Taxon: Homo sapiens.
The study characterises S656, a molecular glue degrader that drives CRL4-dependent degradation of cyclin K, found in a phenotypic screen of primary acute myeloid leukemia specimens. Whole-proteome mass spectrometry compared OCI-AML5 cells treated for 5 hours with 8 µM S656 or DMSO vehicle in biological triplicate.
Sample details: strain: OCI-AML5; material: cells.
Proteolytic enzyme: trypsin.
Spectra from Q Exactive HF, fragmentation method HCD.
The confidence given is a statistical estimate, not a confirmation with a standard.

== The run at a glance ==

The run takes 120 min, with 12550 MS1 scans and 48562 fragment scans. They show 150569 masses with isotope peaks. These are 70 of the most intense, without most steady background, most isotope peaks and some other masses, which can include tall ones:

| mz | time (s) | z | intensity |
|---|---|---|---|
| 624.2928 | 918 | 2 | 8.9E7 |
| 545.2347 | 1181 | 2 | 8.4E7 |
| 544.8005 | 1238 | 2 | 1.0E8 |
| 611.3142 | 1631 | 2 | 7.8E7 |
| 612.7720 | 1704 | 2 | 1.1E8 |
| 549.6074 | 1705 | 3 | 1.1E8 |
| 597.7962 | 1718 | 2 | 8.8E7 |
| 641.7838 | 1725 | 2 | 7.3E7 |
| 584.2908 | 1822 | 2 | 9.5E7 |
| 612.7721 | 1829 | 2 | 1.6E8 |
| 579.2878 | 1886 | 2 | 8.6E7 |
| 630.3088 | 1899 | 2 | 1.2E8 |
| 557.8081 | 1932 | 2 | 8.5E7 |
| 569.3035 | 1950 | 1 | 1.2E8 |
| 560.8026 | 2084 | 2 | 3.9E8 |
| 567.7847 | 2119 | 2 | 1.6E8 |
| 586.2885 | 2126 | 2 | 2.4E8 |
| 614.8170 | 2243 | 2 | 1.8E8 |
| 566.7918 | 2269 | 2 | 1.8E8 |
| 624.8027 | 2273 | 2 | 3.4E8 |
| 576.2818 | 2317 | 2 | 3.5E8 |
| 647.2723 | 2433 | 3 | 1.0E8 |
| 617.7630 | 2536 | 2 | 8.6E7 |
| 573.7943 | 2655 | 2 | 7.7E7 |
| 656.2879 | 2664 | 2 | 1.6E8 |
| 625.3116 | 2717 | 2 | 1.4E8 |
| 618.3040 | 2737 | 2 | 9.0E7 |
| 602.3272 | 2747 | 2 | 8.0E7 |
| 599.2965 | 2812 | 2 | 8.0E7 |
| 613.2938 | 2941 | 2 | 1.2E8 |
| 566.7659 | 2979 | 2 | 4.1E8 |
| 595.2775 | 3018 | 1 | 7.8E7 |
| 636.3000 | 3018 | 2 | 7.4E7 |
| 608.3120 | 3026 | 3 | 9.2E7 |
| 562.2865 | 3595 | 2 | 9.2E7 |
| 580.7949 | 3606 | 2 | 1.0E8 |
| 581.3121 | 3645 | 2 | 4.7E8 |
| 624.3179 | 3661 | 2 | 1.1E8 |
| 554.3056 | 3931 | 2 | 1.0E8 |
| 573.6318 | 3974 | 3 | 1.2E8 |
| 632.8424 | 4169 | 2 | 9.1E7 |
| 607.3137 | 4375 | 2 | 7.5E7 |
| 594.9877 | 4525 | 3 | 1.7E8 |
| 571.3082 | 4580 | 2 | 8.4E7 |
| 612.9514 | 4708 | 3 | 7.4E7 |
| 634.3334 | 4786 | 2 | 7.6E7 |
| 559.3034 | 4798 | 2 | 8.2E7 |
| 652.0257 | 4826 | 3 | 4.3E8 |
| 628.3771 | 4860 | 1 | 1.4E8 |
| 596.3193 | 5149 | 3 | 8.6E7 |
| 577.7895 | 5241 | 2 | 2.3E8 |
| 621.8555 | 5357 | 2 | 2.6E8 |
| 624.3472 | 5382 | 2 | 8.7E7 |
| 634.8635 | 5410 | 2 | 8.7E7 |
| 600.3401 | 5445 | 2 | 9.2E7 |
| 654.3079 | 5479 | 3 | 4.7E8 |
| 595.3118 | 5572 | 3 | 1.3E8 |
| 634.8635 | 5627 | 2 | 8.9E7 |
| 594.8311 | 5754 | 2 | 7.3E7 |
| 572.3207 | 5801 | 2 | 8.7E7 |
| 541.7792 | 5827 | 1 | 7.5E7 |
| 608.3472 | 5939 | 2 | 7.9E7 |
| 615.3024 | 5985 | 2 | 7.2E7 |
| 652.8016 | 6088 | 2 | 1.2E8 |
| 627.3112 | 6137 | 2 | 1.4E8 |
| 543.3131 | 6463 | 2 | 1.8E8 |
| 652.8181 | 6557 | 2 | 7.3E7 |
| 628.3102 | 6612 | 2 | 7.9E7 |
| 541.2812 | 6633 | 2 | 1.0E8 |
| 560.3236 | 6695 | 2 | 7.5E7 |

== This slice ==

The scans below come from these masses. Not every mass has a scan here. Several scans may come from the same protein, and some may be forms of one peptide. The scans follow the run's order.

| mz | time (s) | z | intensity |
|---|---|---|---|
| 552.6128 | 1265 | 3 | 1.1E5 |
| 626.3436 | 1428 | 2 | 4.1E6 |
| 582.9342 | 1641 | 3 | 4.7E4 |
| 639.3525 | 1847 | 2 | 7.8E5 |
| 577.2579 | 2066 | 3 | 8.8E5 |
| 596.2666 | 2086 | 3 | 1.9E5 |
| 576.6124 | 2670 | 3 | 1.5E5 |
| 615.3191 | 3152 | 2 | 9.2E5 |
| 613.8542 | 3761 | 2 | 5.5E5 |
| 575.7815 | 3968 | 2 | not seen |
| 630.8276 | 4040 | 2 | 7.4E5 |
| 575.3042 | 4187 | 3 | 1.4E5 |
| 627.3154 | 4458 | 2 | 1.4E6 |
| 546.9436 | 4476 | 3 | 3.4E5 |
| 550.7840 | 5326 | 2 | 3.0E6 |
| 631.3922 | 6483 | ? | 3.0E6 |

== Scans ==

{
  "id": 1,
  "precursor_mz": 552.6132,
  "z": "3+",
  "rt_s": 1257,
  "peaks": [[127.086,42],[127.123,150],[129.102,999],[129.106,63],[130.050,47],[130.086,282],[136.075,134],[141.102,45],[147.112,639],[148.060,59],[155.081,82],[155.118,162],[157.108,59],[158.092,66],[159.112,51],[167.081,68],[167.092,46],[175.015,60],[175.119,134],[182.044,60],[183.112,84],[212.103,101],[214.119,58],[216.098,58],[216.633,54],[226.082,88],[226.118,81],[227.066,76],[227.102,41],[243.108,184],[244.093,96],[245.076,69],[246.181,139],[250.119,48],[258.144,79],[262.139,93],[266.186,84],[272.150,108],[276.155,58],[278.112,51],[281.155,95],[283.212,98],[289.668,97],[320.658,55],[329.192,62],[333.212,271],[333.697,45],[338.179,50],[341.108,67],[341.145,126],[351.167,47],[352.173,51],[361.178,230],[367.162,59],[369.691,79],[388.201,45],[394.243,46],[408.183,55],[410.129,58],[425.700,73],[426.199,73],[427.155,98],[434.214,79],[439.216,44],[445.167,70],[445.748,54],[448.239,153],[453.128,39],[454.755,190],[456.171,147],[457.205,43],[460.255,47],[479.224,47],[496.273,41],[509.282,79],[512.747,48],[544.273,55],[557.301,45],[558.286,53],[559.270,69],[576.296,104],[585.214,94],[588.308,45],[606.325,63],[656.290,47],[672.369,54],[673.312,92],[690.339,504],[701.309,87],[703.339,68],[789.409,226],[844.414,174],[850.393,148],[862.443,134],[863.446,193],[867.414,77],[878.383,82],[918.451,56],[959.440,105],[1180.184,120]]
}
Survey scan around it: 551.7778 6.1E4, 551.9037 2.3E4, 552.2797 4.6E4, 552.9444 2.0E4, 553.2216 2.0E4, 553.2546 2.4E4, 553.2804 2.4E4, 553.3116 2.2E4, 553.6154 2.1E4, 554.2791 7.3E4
Possible identities:
#1 [+26.0157]-KKPNEDEVNQDSVK (prob. 0.90)
From: Uncharacterized protein KIAA1143 (KIAA1143, Q96AT1)
Peak assignments:
- a1, 127.123
- y1-18, 129.102
- y1-17, 130.086
- y1, 147.112
- b1, 155.118
- y2, 246.181
- b2-17, 266.186
- b2, 283.212
- y3, 333.212
- int. PNE, 341.145
- b6-17^2, 361.178
- b6^2, 369.691
- b7-17^2, 425.700
- b7-17^2+i, 426.199
- b7^2, 434.214
- int. NQDS, 445.167
- y4, 448.239
- int. PNED, 456.171
- int. VNQD, 457.205
- y5-18, 558.286
- y5-17, 559.270
- y5, 576.296
- int. PNEDE, 585.214
- b5-17, 606.325
- y6-17, 673.312
- y6, 690.339
- y7, 789.409
- b7-17, 850.393
- b7, 867.414
- y8, 918.451

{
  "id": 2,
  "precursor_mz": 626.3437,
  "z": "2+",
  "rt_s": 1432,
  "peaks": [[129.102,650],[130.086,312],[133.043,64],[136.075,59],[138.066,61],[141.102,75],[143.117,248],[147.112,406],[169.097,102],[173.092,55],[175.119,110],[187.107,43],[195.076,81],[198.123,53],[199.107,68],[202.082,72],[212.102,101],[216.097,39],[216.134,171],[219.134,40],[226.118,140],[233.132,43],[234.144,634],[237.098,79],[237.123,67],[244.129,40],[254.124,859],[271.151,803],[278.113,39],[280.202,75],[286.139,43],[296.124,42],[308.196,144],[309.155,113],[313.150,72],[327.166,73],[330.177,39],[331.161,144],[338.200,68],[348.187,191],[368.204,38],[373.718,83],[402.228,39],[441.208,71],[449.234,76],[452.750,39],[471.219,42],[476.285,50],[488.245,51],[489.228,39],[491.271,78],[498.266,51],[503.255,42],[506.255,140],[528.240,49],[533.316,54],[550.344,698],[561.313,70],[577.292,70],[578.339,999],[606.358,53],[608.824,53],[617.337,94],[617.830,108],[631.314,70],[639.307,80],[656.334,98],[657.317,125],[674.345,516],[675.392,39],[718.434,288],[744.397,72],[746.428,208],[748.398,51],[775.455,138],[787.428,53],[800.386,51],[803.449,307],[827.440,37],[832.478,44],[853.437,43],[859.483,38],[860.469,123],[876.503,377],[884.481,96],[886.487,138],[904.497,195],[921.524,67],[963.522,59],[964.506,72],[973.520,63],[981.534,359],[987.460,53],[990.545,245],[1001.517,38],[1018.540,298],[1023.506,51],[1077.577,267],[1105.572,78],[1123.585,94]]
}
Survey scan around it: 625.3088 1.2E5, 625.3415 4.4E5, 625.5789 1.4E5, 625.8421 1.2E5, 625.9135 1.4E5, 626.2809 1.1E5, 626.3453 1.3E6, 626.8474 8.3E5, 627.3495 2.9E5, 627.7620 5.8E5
Possible identities:
#1 NRPPLPAGTNSK (prob. 0.99)
From: Lamina-associated polypeptide 2, isoform alpha (TMPO, P42166)
Peak assignments:
- y1-18, 129.102
- y1-17, 130.086
- int. PA-28, 141.102
- y1, 147.112
- int. PA, 169.097
- int. NS, 202.082
- int. TN, 216.097
- y2-18, 216.134
- int. PAG, 226.118
- y2, 234.144
- b2-17, 254.124
- b2, 271.151
- int. PPL, 308.196
- int. PAGT, 327.166
- y3-18, 330.177
- y3-17, 331.161
- b6^2, 338.200
- y3, 348.187
- b3, 368.204
- b7^2, 373.718
- b8^2, 402.228
- int. PAGTN, 441.208
- y4, 449.234
- b9^2, 452.750
- int. PPLPA, 476.285
- y5-18, 488.245
- y5-17, 489.228
- y10^2, 491.271
- y5, 506.255
- int. PAGTNS, 528.240
- a5, 550.344
- b5-17, 561.313
- y6, 577.292
- b5, 578.339
- p-18^2, 617.337
- p-17^2, 617.830
- y7-18, 656.334
- y7-17, 657.317
- y7, 674.345
- b6, 675.392
- a7, 718.434
- b7, 746.428
- a8, 775.455
- y8, 787.428
- b8, 803.449
- a9, 876.503
- y9, 884.481
- b9-18, 886.487
- b9, 904.497
- y10-18, 963.522
- y10-17, 964.506
- y10, 981.534
- a10, 990.545
- b10-17, 1001.517
- b10, 1018.540
- a11, 1077.577
- b11, 1105.572

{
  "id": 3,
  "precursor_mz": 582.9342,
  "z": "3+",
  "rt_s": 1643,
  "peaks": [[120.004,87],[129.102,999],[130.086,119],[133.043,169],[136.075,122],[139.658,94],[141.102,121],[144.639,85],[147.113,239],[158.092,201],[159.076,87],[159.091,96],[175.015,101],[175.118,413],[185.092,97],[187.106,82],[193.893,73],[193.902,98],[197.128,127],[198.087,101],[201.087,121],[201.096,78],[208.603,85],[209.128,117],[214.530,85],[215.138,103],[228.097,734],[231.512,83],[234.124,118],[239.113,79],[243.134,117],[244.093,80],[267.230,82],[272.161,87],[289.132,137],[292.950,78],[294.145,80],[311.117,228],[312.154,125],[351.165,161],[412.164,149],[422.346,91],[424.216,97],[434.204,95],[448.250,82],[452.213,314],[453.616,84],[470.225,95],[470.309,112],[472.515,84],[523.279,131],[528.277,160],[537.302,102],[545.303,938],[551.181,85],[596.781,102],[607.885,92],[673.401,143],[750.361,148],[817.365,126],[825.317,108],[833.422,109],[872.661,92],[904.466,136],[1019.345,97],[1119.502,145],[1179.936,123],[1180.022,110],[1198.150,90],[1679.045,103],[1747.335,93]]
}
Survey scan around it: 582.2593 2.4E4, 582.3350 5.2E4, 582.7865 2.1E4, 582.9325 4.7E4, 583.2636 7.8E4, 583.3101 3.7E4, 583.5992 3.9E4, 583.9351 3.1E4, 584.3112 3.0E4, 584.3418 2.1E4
Possible identities:
#1 [+42.0106]-MHTGGETSAC[+57.0215]KPSSVR (prob. 0.99)
From: Dual specificity tyrosine-phosphorylation-regulated kinase 1A (DYRK1A, Q13627)
Peak assignments:
- immonium C(cam), 133.043
- y1-17, 158.092
- y1, 175.118
- int. GGE, 244.093
- b2, 311.117
- b3, 412.164
- y4, 448.250
- y5-17, 528.277
- y5, 545.303
- y6, 673.401
- b8-18, 825.317
- y7, 833.422
- y8, 904.466

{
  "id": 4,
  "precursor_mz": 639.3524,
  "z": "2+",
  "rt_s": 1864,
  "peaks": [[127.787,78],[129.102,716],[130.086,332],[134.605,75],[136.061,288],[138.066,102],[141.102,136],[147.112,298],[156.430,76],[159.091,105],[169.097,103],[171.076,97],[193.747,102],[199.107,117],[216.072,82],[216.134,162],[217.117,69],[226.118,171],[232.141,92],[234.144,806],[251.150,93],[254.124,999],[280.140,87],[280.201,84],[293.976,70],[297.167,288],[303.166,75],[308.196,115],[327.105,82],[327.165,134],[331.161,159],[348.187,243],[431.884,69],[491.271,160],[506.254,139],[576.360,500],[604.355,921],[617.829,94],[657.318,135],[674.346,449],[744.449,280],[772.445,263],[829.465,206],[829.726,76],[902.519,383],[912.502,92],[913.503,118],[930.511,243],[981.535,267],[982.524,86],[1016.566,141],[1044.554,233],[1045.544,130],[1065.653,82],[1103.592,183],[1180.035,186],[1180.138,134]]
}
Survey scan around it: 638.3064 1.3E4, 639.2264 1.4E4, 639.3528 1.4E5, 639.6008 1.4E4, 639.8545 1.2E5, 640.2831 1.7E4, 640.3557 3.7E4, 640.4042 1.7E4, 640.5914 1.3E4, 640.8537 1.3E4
Relative to scan 2, this peptide measures about 26.02 Da heavier. Recurring here: scan 2's y1, y2, y3, y5, y7 and y10. Shifted by that mass: that scan's b2 to 297.167, b5 to 604.355, b7 to 772.445, b8 to 829.465, b9 to 930.511.
Possible identities:
#1 [+26.0157]-NRPPLPAGTNSK (prob. 0.90)
From: Lamina-associated polypeptide 2, isoform alpha (TMPO, P42166)
Peak assignments:
- y1-18, 129.102
- y1-17, 130.086
- int. PA-28, 141.102
- y1, 147.112
- int. PA, 169.097
- y2-18, 216.134
- y2-17, 217.117
- int. PAG, 226.118
- y2, 234.144
- b2-17, 280.140
- b2, 297.167
- int. PPL, 308.196
- int. PAGT, 327.165
- y3-17, 331.161
- y3, 348.187
- b4, 491.271
- y5, 506.254
- a5, 576.360
- b5, 604.355
- y7-17, 657.318
- y7, 674.346
- a7, 744.449
- b7, 772.445
- b8, 829.465
- a9, 902.519
- b9-18, 912.502
- b9, 930.511
- y10, 981.535
- a10, 1016.566
- b10, 1044.554

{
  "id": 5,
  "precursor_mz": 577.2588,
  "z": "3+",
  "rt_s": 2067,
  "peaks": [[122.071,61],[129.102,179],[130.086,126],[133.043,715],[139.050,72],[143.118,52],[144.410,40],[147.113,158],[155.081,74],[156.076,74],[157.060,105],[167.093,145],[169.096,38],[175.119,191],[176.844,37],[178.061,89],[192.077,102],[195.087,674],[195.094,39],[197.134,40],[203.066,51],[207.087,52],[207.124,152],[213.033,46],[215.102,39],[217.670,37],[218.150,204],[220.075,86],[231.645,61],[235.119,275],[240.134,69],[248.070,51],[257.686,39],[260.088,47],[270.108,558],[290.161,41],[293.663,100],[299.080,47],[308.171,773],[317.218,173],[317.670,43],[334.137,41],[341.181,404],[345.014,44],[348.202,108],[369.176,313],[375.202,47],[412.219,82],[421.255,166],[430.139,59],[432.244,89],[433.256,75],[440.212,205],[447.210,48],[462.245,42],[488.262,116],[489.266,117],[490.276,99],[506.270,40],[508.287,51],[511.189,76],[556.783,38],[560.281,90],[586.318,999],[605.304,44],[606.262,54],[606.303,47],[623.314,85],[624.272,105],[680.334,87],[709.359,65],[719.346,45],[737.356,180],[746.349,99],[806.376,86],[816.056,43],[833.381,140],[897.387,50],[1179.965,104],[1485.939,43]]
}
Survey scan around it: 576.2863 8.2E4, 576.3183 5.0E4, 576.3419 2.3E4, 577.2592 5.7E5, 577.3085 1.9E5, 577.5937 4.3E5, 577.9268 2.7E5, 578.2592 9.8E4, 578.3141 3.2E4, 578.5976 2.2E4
Possible identities:
#1 GHIISDGGC[+57.0215]SC[+57.0215]PGDVAK (prob. 0.99)
From: GMP reductase 2 (GMPR2, Q9P2T1)
Peak assignments:
- y1-18, 129.102
- y1-17, 130.086
- immonium C(cam), 133.043
- y1, 147.113
- int. PG, 155.081
- a2, 167.093
- b2, 195.087
- int. SD, 203.066
- int. DV, 215.102
- y2, 218.150
- int. C[+57.0215]S-28, 220.075
- int. C[+57.0215]S, 248.070
- int. SDG, 260.088
- int. PGD, 270.108
- b3-18, 290.161
- y6^2, 293.663
- b3, 308.171
- y3, 317.218
- int. PGDV, 369.176
- b4, 421.255
- int. C[+57.0215]PGD, 430.139
- y4, 432.244
- int. PGDVA, 440.212
- y5, 489.266
- b5-18, 490.276
- b5, 508.287
- y6, 586.318
- b6-18, 605.304
- b6, 623.314
- b7, 680.334
- a8, 709.359
- b8-18, 719.346
- b8, 737.356
- y7, 746.349
- y8, 833.381
- b9, 897.387

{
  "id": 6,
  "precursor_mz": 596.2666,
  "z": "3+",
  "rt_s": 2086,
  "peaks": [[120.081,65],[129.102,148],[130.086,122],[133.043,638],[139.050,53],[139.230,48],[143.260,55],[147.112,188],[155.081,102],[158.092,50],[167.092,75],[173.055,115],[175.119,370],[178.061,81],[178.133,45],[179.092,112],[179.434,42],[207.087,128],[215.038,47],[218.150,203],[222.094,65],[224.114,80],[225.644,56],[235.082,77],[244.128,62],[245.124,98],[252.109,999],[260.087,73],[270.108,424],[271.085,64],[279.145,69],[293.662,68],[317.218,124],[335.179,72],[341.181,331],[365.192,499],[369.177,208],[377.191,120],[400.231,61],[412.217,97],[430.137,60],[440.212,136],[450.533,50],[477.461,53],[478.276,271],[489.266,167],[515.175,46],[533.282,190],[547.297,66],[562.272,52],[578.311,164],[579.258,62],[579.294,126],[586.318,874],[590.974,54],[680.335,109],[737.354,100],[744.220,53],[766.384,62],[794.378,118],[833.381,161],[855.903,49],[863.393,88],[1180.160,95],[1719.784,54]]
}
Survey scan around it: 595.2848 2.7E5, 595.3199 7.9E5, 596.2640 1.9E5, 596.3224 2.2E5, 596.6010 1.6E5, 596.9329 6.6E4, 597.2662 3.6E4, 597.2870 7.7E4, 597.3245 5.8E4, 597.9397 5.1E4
Relative to scan 5, this peptide measures about 57.02 Da heavier. Shared peaks include scan 5's y1, y2, y3, y5, y6, y6^2 and y8. Shifted by that mass: that scan's b2 to 252.109, b3 to 365.192, b4 to 478.276, b6 to 680.335, b7 to 737.354.
Possible identities:
#1 [+57.0215]-GHIISDGGC[+57.0215]SC[+57.0215]PGDVAK (prob. 0.50)
#2 GH[+57.0215]IISDGGC[+57.0215]SC[+57.0215]PGDVAK (prob. 0.20)
Too few site-determining ions to place the modification firmly.
From: GMP reductase 2 (GMPR2, Q9P2T1), if the peptide is right
Peak assignments under the best match:
- y1-18, 129.102
- y1-17, 130.086
- immonium C(cam), 133.043
- y1, 147.112
- int. PG, 155.081
- int. DG, 173.055
- y2, 218.150
- a2, 224.114
- b2, 252.109
- int. SDG, 260.087
- int. PGD, 270.108
- y6^2, 293.662
- y3, 317.218
- b3, 365.192
- int. PGDV, 369.177
- int. C[+57.0215]PGD, 430.137
- int. PGDVA, 440.212
- b4, 478.276
- y5, 489.266
- b5-18, 547.297
- y6, 586.318
- b6, 680.335
- b7, 737.354
- a8, 766.384
- b8, 794.378
- y8, 833.381

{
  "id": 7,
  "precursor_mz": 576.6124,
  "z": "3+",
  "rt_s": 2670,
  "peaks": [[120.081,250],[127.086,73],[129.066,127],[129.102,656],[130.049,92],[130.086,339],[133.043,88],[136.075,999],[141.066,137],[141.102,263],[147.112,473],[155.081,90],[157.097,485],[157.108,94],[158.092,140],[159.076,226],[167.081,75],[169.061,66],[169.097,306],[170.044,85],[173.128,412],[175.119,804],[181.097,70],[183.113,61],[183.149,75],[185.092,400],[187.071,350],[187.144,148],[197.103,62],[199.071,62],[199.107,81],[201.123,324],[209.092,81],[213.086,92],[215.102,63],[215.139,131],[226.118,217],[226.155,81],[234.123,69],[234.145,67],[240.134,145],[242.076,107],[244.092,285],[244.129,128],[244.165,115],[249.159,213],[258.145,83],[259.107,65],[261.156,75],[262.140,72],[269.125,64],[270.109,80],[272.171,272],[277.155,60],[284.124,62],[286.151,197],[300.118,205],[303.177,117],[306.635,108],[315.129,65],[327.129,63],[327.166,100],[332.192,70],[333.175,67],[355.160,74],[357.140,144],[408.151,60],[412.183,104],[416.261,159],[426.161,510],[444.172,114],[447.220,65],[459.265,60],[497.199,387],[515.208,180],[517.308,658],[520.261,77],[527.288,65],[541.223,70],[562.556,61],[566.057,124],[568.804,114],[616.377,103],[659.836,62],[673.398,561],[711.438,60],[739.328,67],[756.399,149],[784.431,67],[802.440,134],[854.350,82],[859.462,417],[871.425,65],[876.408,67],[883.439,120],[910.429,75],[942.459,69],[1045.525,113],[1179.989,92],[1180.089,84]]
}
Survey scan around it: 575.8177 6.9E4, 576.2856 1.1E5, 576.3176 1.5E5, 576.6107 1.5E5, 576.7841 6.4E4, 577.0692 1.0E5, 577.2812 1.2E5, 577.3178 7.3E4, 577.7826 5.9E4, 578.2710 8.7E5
Possible identities:
#1 [+26.0157]-SADGSAPAGEGEGVTLQR (prob. 0.85)
From: Large neutral amino acids transporter small subunit 1 (SLC7A5, Q01650)
Peak assignments:
- a2, 157.097
- y1-18, 157.108
- y1-17, 158.092
- b2-18, 167.081
- y1, 175.119
- b2, 185.092
- int. PAG, 226.118
- int. APA, 240.134
- int. ADG, 244.092
- int. GVT, 258.145
- y2-17, 286.151
- b3, 300.118
- y2, 303.177
- int. AGEG, 315.129
- int. SAPA, 327.166
- int. PAGE, 355.160
- b4, 357.140
- int. PAGEG, 412.183
- y3, 416.261
- b5-18, 426.161
- b5, 444.172
- b6-18, 497.199
- b6, 515.208
- y4, 517.308
- int. PAGEGE, 541.223
- y5, 616.377
- y6, 673.398
- y7-18, 784.431
- y7, 802.440
- y8, 859.462
- y10, 1045.525

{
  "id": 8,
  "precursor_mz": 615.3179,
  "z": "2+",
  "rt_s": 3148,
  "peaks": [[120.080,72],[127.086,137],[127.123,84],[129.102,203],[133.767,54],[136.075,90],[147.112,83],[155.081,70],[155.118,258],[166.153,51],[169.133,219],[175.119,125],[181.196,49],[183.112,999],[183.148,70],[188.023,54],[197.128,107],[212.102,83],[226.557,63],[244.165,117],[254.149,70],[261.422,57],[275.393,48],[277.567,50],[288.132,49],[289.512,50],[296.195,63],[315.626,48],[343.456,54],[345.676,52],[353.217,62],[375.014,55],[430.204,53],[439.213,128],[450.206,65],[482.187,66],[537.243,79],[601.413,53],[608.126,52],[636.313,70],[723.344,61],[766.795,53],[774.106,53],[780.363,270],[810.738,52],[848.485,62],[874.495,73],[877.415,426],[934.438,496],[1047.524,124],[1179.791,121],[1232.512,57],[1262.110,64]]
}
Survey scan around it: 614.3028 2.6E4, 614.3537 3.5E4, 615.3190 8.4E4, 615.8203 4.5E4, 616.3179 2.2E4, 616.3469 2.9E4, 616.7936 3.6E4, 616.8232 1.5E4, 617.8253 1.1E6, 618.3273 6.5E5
Possible identities:
#1 [+26.0157]-VGIGPGSVC[+57.0215]TTR (prob. 0.85)
From: GMP reductase 2 (GMPR2, Q9P2T1)
Peak assignments:
- int. GP-28, 127.086
- int. GP, 155.081
- a2, 155.118
- y1, 175.119
- b2, 183.112
- int. GPG, 212.102
- b3, 296.195
- b4, 353.217
- y8-18^2, 430.204
- y8^2, 439.213
- y4, 537.243
- y5, 636.313
- y6, 723.344
- y7, 780.363
- y8, 877.415
- y9, 934.438
- y10, 1047.524

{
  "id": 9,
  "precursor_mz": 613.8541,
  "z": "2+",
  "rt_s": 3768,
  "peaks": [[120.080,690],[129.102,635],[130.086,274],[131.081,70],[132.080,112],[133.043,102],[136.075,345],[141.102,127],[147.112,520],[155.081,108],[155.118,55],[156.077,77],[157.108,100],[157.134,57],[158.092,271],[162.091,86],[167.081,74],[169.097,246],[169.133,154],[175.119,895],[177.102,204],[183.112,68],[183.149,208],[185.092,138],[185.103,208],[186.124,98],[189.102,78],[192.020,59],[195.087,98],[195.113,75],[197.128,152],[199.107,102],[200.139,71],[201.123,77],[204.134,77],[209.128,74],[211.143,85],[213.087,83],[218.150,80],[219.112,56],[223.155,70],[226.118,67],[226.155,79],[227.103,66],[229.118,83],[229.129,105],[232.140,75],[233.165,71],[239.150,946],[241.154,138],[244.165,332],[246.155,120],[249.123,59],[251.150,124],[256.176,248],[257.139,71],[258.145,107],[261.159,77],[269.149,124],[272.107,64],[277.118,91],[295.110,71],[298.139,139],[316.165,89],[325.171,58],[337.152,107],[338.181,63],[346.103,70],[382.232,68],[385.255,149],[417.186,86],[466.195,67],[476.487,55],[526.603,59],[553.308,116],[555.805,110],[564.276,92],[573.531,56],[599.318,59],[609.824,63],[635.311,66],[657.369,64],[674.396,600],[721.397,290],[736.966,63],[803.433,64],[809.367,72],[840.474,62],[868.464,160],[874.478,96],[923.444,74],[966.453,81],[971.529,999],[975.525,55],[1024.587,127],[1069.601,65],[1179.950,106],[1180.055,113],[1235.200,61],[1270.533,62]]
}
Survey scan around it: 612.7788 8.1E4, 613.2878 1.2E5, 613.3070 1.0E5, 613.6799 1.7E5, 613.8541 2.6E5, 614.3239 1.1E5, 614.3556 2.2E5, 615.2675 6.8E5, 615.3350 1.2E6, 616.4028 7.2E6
Possible identities:
#1 VRPAEPAFLAR (prob. 0.99)
From: Uncharacterized protein KIAA1143 (KIAA1143, Q96AT1)
Peak assignments:
- immonium F, 120.080
- y1-18, 157.108
- y1-17, 158.092
- y1, 175.119
- y2-17, 229.129
- b2-17, 239.150
- y2, 246.155
- b2, 256.176
- int. PAE, 298.139
- int. PAF, 316.165
- b5, 553.308
- y10-17^2, 555.805
- y6-17, 657.369
- y6, 674.396
- b7, 721.397
- y7, 803.433
- a8, 840.474
- b8, 868.464
- y8, 874.478
- y9, 971.529

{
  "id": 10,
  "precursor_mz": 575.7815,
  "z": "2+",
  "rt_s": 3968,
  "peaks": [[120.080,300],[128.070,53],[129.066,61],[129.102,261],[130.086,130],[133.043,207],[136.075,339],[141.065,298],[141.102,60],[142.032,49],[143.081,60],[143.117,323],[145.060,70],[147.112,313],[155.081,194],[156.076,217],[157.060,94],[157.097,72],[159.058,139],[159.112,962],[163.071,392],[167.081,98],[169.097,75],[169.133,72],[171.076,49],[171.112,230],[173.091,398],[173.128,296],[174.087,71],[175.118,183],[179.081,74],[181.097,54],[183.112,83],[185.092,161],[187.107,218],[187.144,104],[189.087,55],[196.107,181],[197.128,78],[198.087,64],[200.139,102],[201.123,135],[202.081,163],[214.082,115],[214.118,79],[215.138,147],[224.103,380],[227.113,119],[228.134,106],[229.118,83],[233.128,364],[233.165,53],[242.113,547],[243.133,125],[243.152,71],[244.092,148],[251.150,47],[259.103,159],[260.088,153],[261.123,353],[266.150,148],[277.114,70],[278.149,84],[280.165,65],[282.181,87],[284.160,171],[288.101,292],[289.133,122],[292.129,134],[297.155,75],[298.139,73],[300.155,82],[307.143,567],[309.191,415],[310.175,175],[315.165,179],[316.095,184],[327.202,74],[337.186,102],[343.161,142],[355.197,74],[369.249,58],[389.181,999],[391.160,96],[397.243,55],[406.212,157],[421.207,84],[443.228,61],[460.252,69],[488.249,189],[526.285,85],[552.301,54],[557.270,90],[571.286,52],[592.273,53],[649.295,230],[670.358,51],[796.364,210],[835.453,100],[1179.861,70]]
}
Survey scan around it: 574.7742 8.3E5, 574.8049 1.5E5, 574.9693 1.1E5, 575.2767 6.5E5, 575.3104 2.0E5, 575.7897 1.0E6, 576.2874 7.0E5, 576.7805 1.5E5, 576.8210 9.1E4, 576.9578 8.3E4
Possible identities:
#1 [+26.0157]-GGTLFGGEVC[+57.0215]K (prob. 0.85)
From: Lamina-associated polypeptide 2, isoform alpha (TMPO, P42166)
Peak assignments:
- immonium F, 120.080
- y1-18, 129.102
- y1-17, 130.086
- immonium C(cam), 133.043
- b2, 141.065
- y1, 147.112
- a3, 214.118
- b3-18, 224.103
- b3, 242.113
- int. GGE, 244.092
- y2-18, 289.133
- y2, 307.143
- a4, 327.202
- b4-18, 337.186
- int. GGEV, 343.161
- b4, 355.197
- y3-17, 389.181
- int. FGGE, 391.160
- y3, 406.212
- y5, 592.273
- y6, 649.295
- y7, 796.364

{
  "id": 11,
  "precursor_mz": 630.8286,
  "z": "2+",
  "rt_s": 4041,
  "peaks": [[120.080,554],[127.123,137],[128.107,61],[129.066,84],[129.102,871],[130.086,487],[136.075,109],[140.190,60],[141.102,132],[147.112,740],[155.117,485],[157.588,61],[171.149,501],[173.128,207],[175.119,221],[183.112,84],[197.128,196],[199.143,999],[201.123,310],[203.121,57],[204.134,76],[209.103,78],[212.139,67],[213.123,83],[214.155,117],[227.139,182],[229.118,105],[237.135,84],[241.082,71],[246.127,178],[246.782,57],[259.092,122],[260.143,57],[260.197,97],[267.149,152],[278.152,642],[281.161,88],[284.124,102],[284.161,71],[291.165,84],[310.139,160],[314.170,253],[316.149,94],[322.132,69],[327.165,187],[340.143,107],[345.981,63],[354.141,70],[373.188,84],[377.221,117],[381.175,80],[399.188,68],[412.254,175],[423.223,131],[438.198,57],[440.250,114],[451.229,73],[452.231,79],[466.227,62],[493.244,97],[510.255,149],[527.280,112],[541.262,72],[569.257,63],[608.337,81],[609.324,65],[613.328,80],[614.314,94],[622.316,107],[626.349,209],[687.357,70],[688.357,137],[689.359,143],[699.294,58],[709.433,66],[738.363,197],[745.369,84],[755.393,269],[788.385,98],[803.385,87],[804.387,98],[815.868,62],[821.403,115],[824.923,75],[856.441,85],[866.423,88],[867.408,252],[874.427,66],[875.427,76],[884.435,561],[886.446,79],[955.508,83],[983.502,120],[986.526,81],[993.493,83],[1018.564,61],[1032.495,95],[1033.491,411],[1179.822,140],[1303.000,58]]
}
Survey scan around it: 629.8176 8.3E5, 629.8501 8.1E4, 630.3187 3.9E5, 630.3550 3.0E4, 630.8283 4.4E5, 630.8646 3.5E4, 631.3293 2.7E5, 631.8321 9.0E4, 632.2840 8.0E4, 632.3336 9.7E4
Possible identities:
#1 [+26.0157]-KGDLSVEEVMK (prob. 0.85)
From: Uncharacterized protein KIAA1143 (KIAA1143, Q96AT1)
Peak assignments:
- a1, 127.123
- y1-18, 129.102
- y1-17, 130.086
- y1, 147.112
- b1, 155.117
- b2, 212.139
- y2-18, 260.143
- y2, 278.152
- b3-17, 310.139
- int. DLS, 316.149
- b3, 327.165
- y3, 377.221
- a4, 412.254
- b4-17, 423.223
- b4, 440.250
- b5-17, 510.255
- b5, 527.280
- b6-18, 608.337
- b6-17, 609.324
- p-17^2, 622.316
- b6, 626.349
- b7-17, 738.363
- b7, 755.393
- y7, 821.403
- a8, 856.441
- b8-18, 866.423
- b8-17, 867.408
- b8, 884.435
- a9, 955.508
- b9, 983.502
- y9-17, 1032.495

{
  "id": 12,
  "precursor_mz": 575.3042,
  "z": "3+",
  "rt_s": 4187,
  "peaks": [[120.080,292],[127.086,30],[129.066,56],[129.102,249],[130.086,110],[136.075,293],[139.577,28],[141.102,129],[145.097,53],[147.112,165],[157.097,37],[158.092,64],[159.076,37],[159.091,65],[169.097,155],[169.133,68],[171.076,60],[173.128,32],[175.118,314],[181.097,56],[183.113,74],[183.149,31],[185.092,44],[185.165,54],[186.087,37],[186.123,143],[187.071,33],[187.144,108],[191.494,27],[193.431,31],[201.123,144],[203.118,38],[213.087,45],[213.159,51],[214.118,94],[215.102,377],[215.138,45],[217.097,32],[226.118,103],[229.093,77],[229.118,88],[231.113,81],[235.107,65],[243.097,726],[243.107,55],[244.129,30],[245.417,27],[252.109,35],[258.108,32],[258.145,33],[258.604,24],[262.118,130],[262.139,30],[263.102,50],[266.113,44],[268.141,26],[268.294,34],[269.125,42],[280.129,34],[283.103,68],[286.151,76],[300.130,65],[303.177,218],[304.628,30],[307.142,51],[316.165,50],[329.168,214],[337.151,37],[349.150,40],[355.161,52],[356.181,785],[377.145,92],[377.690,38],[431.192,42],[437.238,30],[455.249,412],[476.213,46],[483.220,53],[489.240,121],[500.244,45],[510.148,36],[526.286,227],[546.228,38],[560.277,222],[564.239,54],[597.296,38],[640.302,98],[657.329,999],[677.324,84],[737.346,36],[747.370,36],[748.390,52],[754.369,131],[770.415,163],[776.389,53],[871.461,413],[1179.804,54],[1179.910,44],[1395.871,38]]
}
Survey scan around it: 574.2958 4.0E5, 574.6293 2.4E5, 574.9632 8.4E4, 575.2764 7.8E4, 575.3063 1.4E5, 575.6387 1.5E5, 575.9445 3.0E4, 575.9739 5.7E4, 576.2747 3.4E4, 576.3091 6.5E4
Possible identities:
#1 [+26.0157]-SELVANNVTLPAGEQR (prob. 0.90)
From: Lamina-associated polypeptide 2, isoform alpha (TMPO, P42166)
Peak assignments:
- int. AG, 129.066
- int. PA-28, 141.102
- y1-17, 158.092
- int. GE-28, 159.076
- int. PA, 169.097
- int. VT-28, 173.128
- y1, 175.118
- int. VT-18, 183.113
- int. LV-28, 185.165
- int. AN, 186.087
- int. NV-28, 186.123
- int. GE, 187.071
- int. TL-28, 187.144
- int. VT, 201.123
- int. LV, 213.159
- int. NV, 214.118
- a2, 215.102
- int. TL, 215.138
- int. PAG, 226.118
- int. NN, 229.093
- b2, 243.097
- int. EQ, 258.108
- y2-17, 286.151
- int. ANN, 300.130
- y2, 303.177
- y6^2, 329.168
- int. PAGE, 355.161
- b3, 356.181
- b4-18, 437.238
- b4, 455.249
- int. PAGEQ, 483.220
- y4, 489.240
- b5, 526.286
- y5, 560.277
- y6-17, 640.302
- y6, 657.329
- b7-17, 737.346
- b7, 754.369
- y7, 770.415
- y8, 871.461

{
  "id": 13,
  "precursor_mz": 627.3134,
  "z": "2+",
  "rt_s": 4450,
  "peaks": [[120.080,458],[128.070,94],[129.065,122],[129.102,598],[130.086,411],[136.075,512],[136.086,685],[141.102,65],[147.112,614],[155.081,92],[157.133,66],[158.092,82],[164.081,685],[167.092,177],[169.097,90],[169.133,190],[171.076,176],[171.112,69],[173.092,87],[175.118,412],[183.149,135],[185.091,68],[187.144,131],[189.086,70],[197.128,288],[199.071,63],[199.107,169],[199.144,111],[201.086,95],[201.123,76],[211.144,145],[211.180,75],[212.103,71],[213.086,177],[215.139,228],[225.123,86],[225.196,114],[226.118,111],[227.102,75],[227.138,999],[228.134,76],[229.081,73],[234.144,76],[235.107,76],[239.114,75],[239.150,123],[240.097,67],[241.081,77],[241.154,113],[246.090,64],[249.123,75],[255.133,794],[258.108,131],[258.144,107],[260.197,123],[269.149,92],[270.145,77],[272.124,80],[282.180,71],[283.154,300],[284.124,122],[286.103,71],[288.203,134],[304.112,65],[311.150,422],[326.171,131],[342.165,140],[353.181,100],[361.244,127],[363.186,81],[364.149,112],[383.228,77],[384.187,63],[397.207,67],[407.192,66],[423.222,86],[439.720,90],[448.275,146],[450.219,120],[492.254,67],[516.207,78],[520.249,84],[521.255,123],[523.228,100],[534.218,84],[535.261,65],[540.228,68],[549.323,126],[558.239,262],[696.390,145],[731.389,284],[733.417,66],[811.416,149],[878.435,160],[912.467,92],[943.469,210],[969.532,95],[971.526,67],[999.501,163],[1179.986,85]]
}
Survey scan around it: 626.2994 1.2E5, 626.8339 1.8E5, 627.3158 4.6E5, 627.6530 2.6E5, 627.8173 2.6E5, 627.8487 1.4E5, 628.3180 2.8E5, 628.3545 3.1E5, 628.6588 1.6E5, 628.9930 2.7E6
Possible identities:
#1 [+26.0157]-HFPDPLASSEK (prob. 0.85)
From: Protein Niban 1 (NIBAN1, Q9BZQ8)
Peak assignments:
- immonium F, 120.080
- y1-18, 129.102
- y1-17, 130.086
- a1, 136.086
- y1, 147.112
- b1, 164.081
- y2-18, 258.144
- int. PLA, 282.180
- a2, 283.154
- int. SSE-18, 286.103
- int. SSE, 304.112
- b2, 311.150
- int. DPL, 326.171
- y3, 363.186
- int. DPLA, 397.207
- int. PDPL, 423.222
- y4, 450.219
- y5, 521.255
- b4, 523.228
- y7, 731.389
- y9, 943.469

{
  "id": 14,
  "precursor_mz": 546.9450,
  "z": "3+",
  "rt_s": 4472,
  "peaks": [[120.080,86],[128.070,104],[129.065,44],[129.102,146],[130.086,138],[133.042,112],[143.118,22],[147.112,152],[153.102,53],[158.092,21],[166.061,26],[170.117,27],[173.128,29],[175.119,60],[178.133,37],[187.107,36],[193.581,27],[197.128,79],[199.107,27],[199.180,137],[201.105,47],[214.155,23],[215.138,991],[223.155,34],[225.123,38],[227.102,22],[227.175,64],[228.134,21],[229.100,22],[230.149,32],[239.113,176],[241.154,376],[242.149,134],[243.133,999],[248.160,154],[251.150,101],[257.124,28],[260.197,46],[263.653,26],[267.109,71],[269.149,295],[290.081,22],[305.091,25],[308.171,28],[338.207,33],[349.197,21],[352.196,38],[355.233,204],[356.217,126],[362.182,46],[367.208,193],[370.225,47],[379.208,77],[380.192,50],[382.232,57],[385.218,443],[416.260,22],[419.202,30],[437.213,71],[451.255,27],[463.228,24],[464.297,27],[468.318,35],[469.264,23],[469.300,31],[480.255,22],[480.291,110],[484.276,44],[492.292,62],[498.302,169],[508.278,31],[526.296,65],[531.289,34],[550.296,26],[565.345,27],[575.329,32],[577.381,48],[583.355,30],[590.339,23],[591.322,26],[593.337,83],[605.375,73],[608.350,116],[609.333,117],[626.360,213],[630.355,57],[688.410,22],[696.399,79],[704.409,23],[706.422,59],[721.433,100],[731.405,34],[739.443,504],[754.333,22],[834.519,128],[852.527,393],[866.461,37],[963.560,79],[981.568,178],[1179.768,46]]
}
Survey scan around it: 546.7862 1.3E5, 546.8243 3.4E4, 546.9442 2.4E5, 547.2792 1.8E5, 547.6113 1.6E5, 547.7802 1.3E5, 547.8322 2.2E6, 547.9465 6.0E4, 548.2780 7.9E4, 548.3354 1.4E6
Possible identities:
#1 [+26.0157]-LELSGC[+57.0215]EQGLHEIK (prob. 0.30)
From: Methylated-DNA--protein-cysteine methyltransferase (MGMT, P16455), if the peptide is right
Peak assignments:
- y1-18, 129.102
- y1-17, 130.086
- immonium C(cam), 133.042
- y1, 147.112
- a2, 241.154
- y2, 260.197
- y4^2, 263.653
- b2, 269.149
- b3, 382.232
- b4-18, 451.255
- b4, 469.264
- b5-18, 508.278
- y6, 696.399

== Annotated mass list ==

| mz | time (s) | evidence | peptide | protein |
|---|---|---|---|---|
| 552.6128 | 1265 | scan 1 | [+26.0157]-KKPNEDEVNQDSVK | KIAA1143 |
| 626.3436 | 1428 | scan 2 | NRPPLPAGTNSK | TMPO |
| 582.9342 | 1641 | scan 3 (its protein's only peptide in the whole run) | [+42.0106]-MHTGGETSAC[+57.0215]KPSSVR | DYRK1A (rests on one peptide) |
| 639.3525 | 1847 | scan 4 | [+26.0157]-NRPPLPAGTNSK | TMPO |
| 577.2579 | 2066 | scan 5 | GHIISDGGC[+57.0215]SC[+57.0215]PGDVAK | GMPR2 |
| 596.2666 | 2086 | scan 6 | [+57.0215]-GHIISDGGC[+57.0215]SC[+57.0215]PGDVAK (uncertain) | GMPR2, if the peptide is right |
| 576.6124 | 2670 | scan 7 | [+26.0157]-SADGSAPAGEGEGVTLQR | SLC7A5 |
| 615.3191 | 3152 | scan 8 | [+26.0157]-VGIGPGSVC[+57.0215]TTR | GMPR2 |
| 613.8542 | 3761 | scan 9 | VRPAEPAFLAR | KIAA1143 |
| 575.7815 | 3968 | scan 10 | [+26.0157]-GGTLFGGEVC[+57.0215]K | TMPO |
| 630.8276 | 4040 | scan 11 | [+26.0157]-KGDLSVEEVMK | KIAA1143 |
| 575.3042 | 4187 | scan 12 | [+26.0157]-SELVANNVTLPAGEQR | TMPO |
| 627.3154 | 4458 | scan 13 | [+26.0157]-HFPDPLASSEK | NIBAN1 |
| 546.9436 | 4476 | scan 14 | [+26.0157]-LELSGC[+57.0215]EQGLHEIK (only a guess) | MGMT, if the peptide is right |
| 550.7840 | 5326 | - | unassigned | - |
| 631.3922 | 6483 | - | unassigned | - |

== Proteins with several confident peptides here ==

- Scans 1, 9 and 11: 3 peptides of Uncharacterized protein KIAA1143 (KIAA1143, Q96AT1). These scans cover residues 10-20, 64-74 and 119-132 of its 154 residues.
- Scans 2, 4, 10 and 12: 3 peptides of Lamina-associated polypeptide 2, isoform alpha (TMPO, P42166). These scans cover residues 18-33, 49-60 and 675-685 of its 694 residues.
- Scans 5 and 8: 2 peptides of GMP reductase 2 (GMPR2, Q9P2T1). These scans cover residues 178-189 and 214-230 of its 348 residues. Scan 6 may belong here too.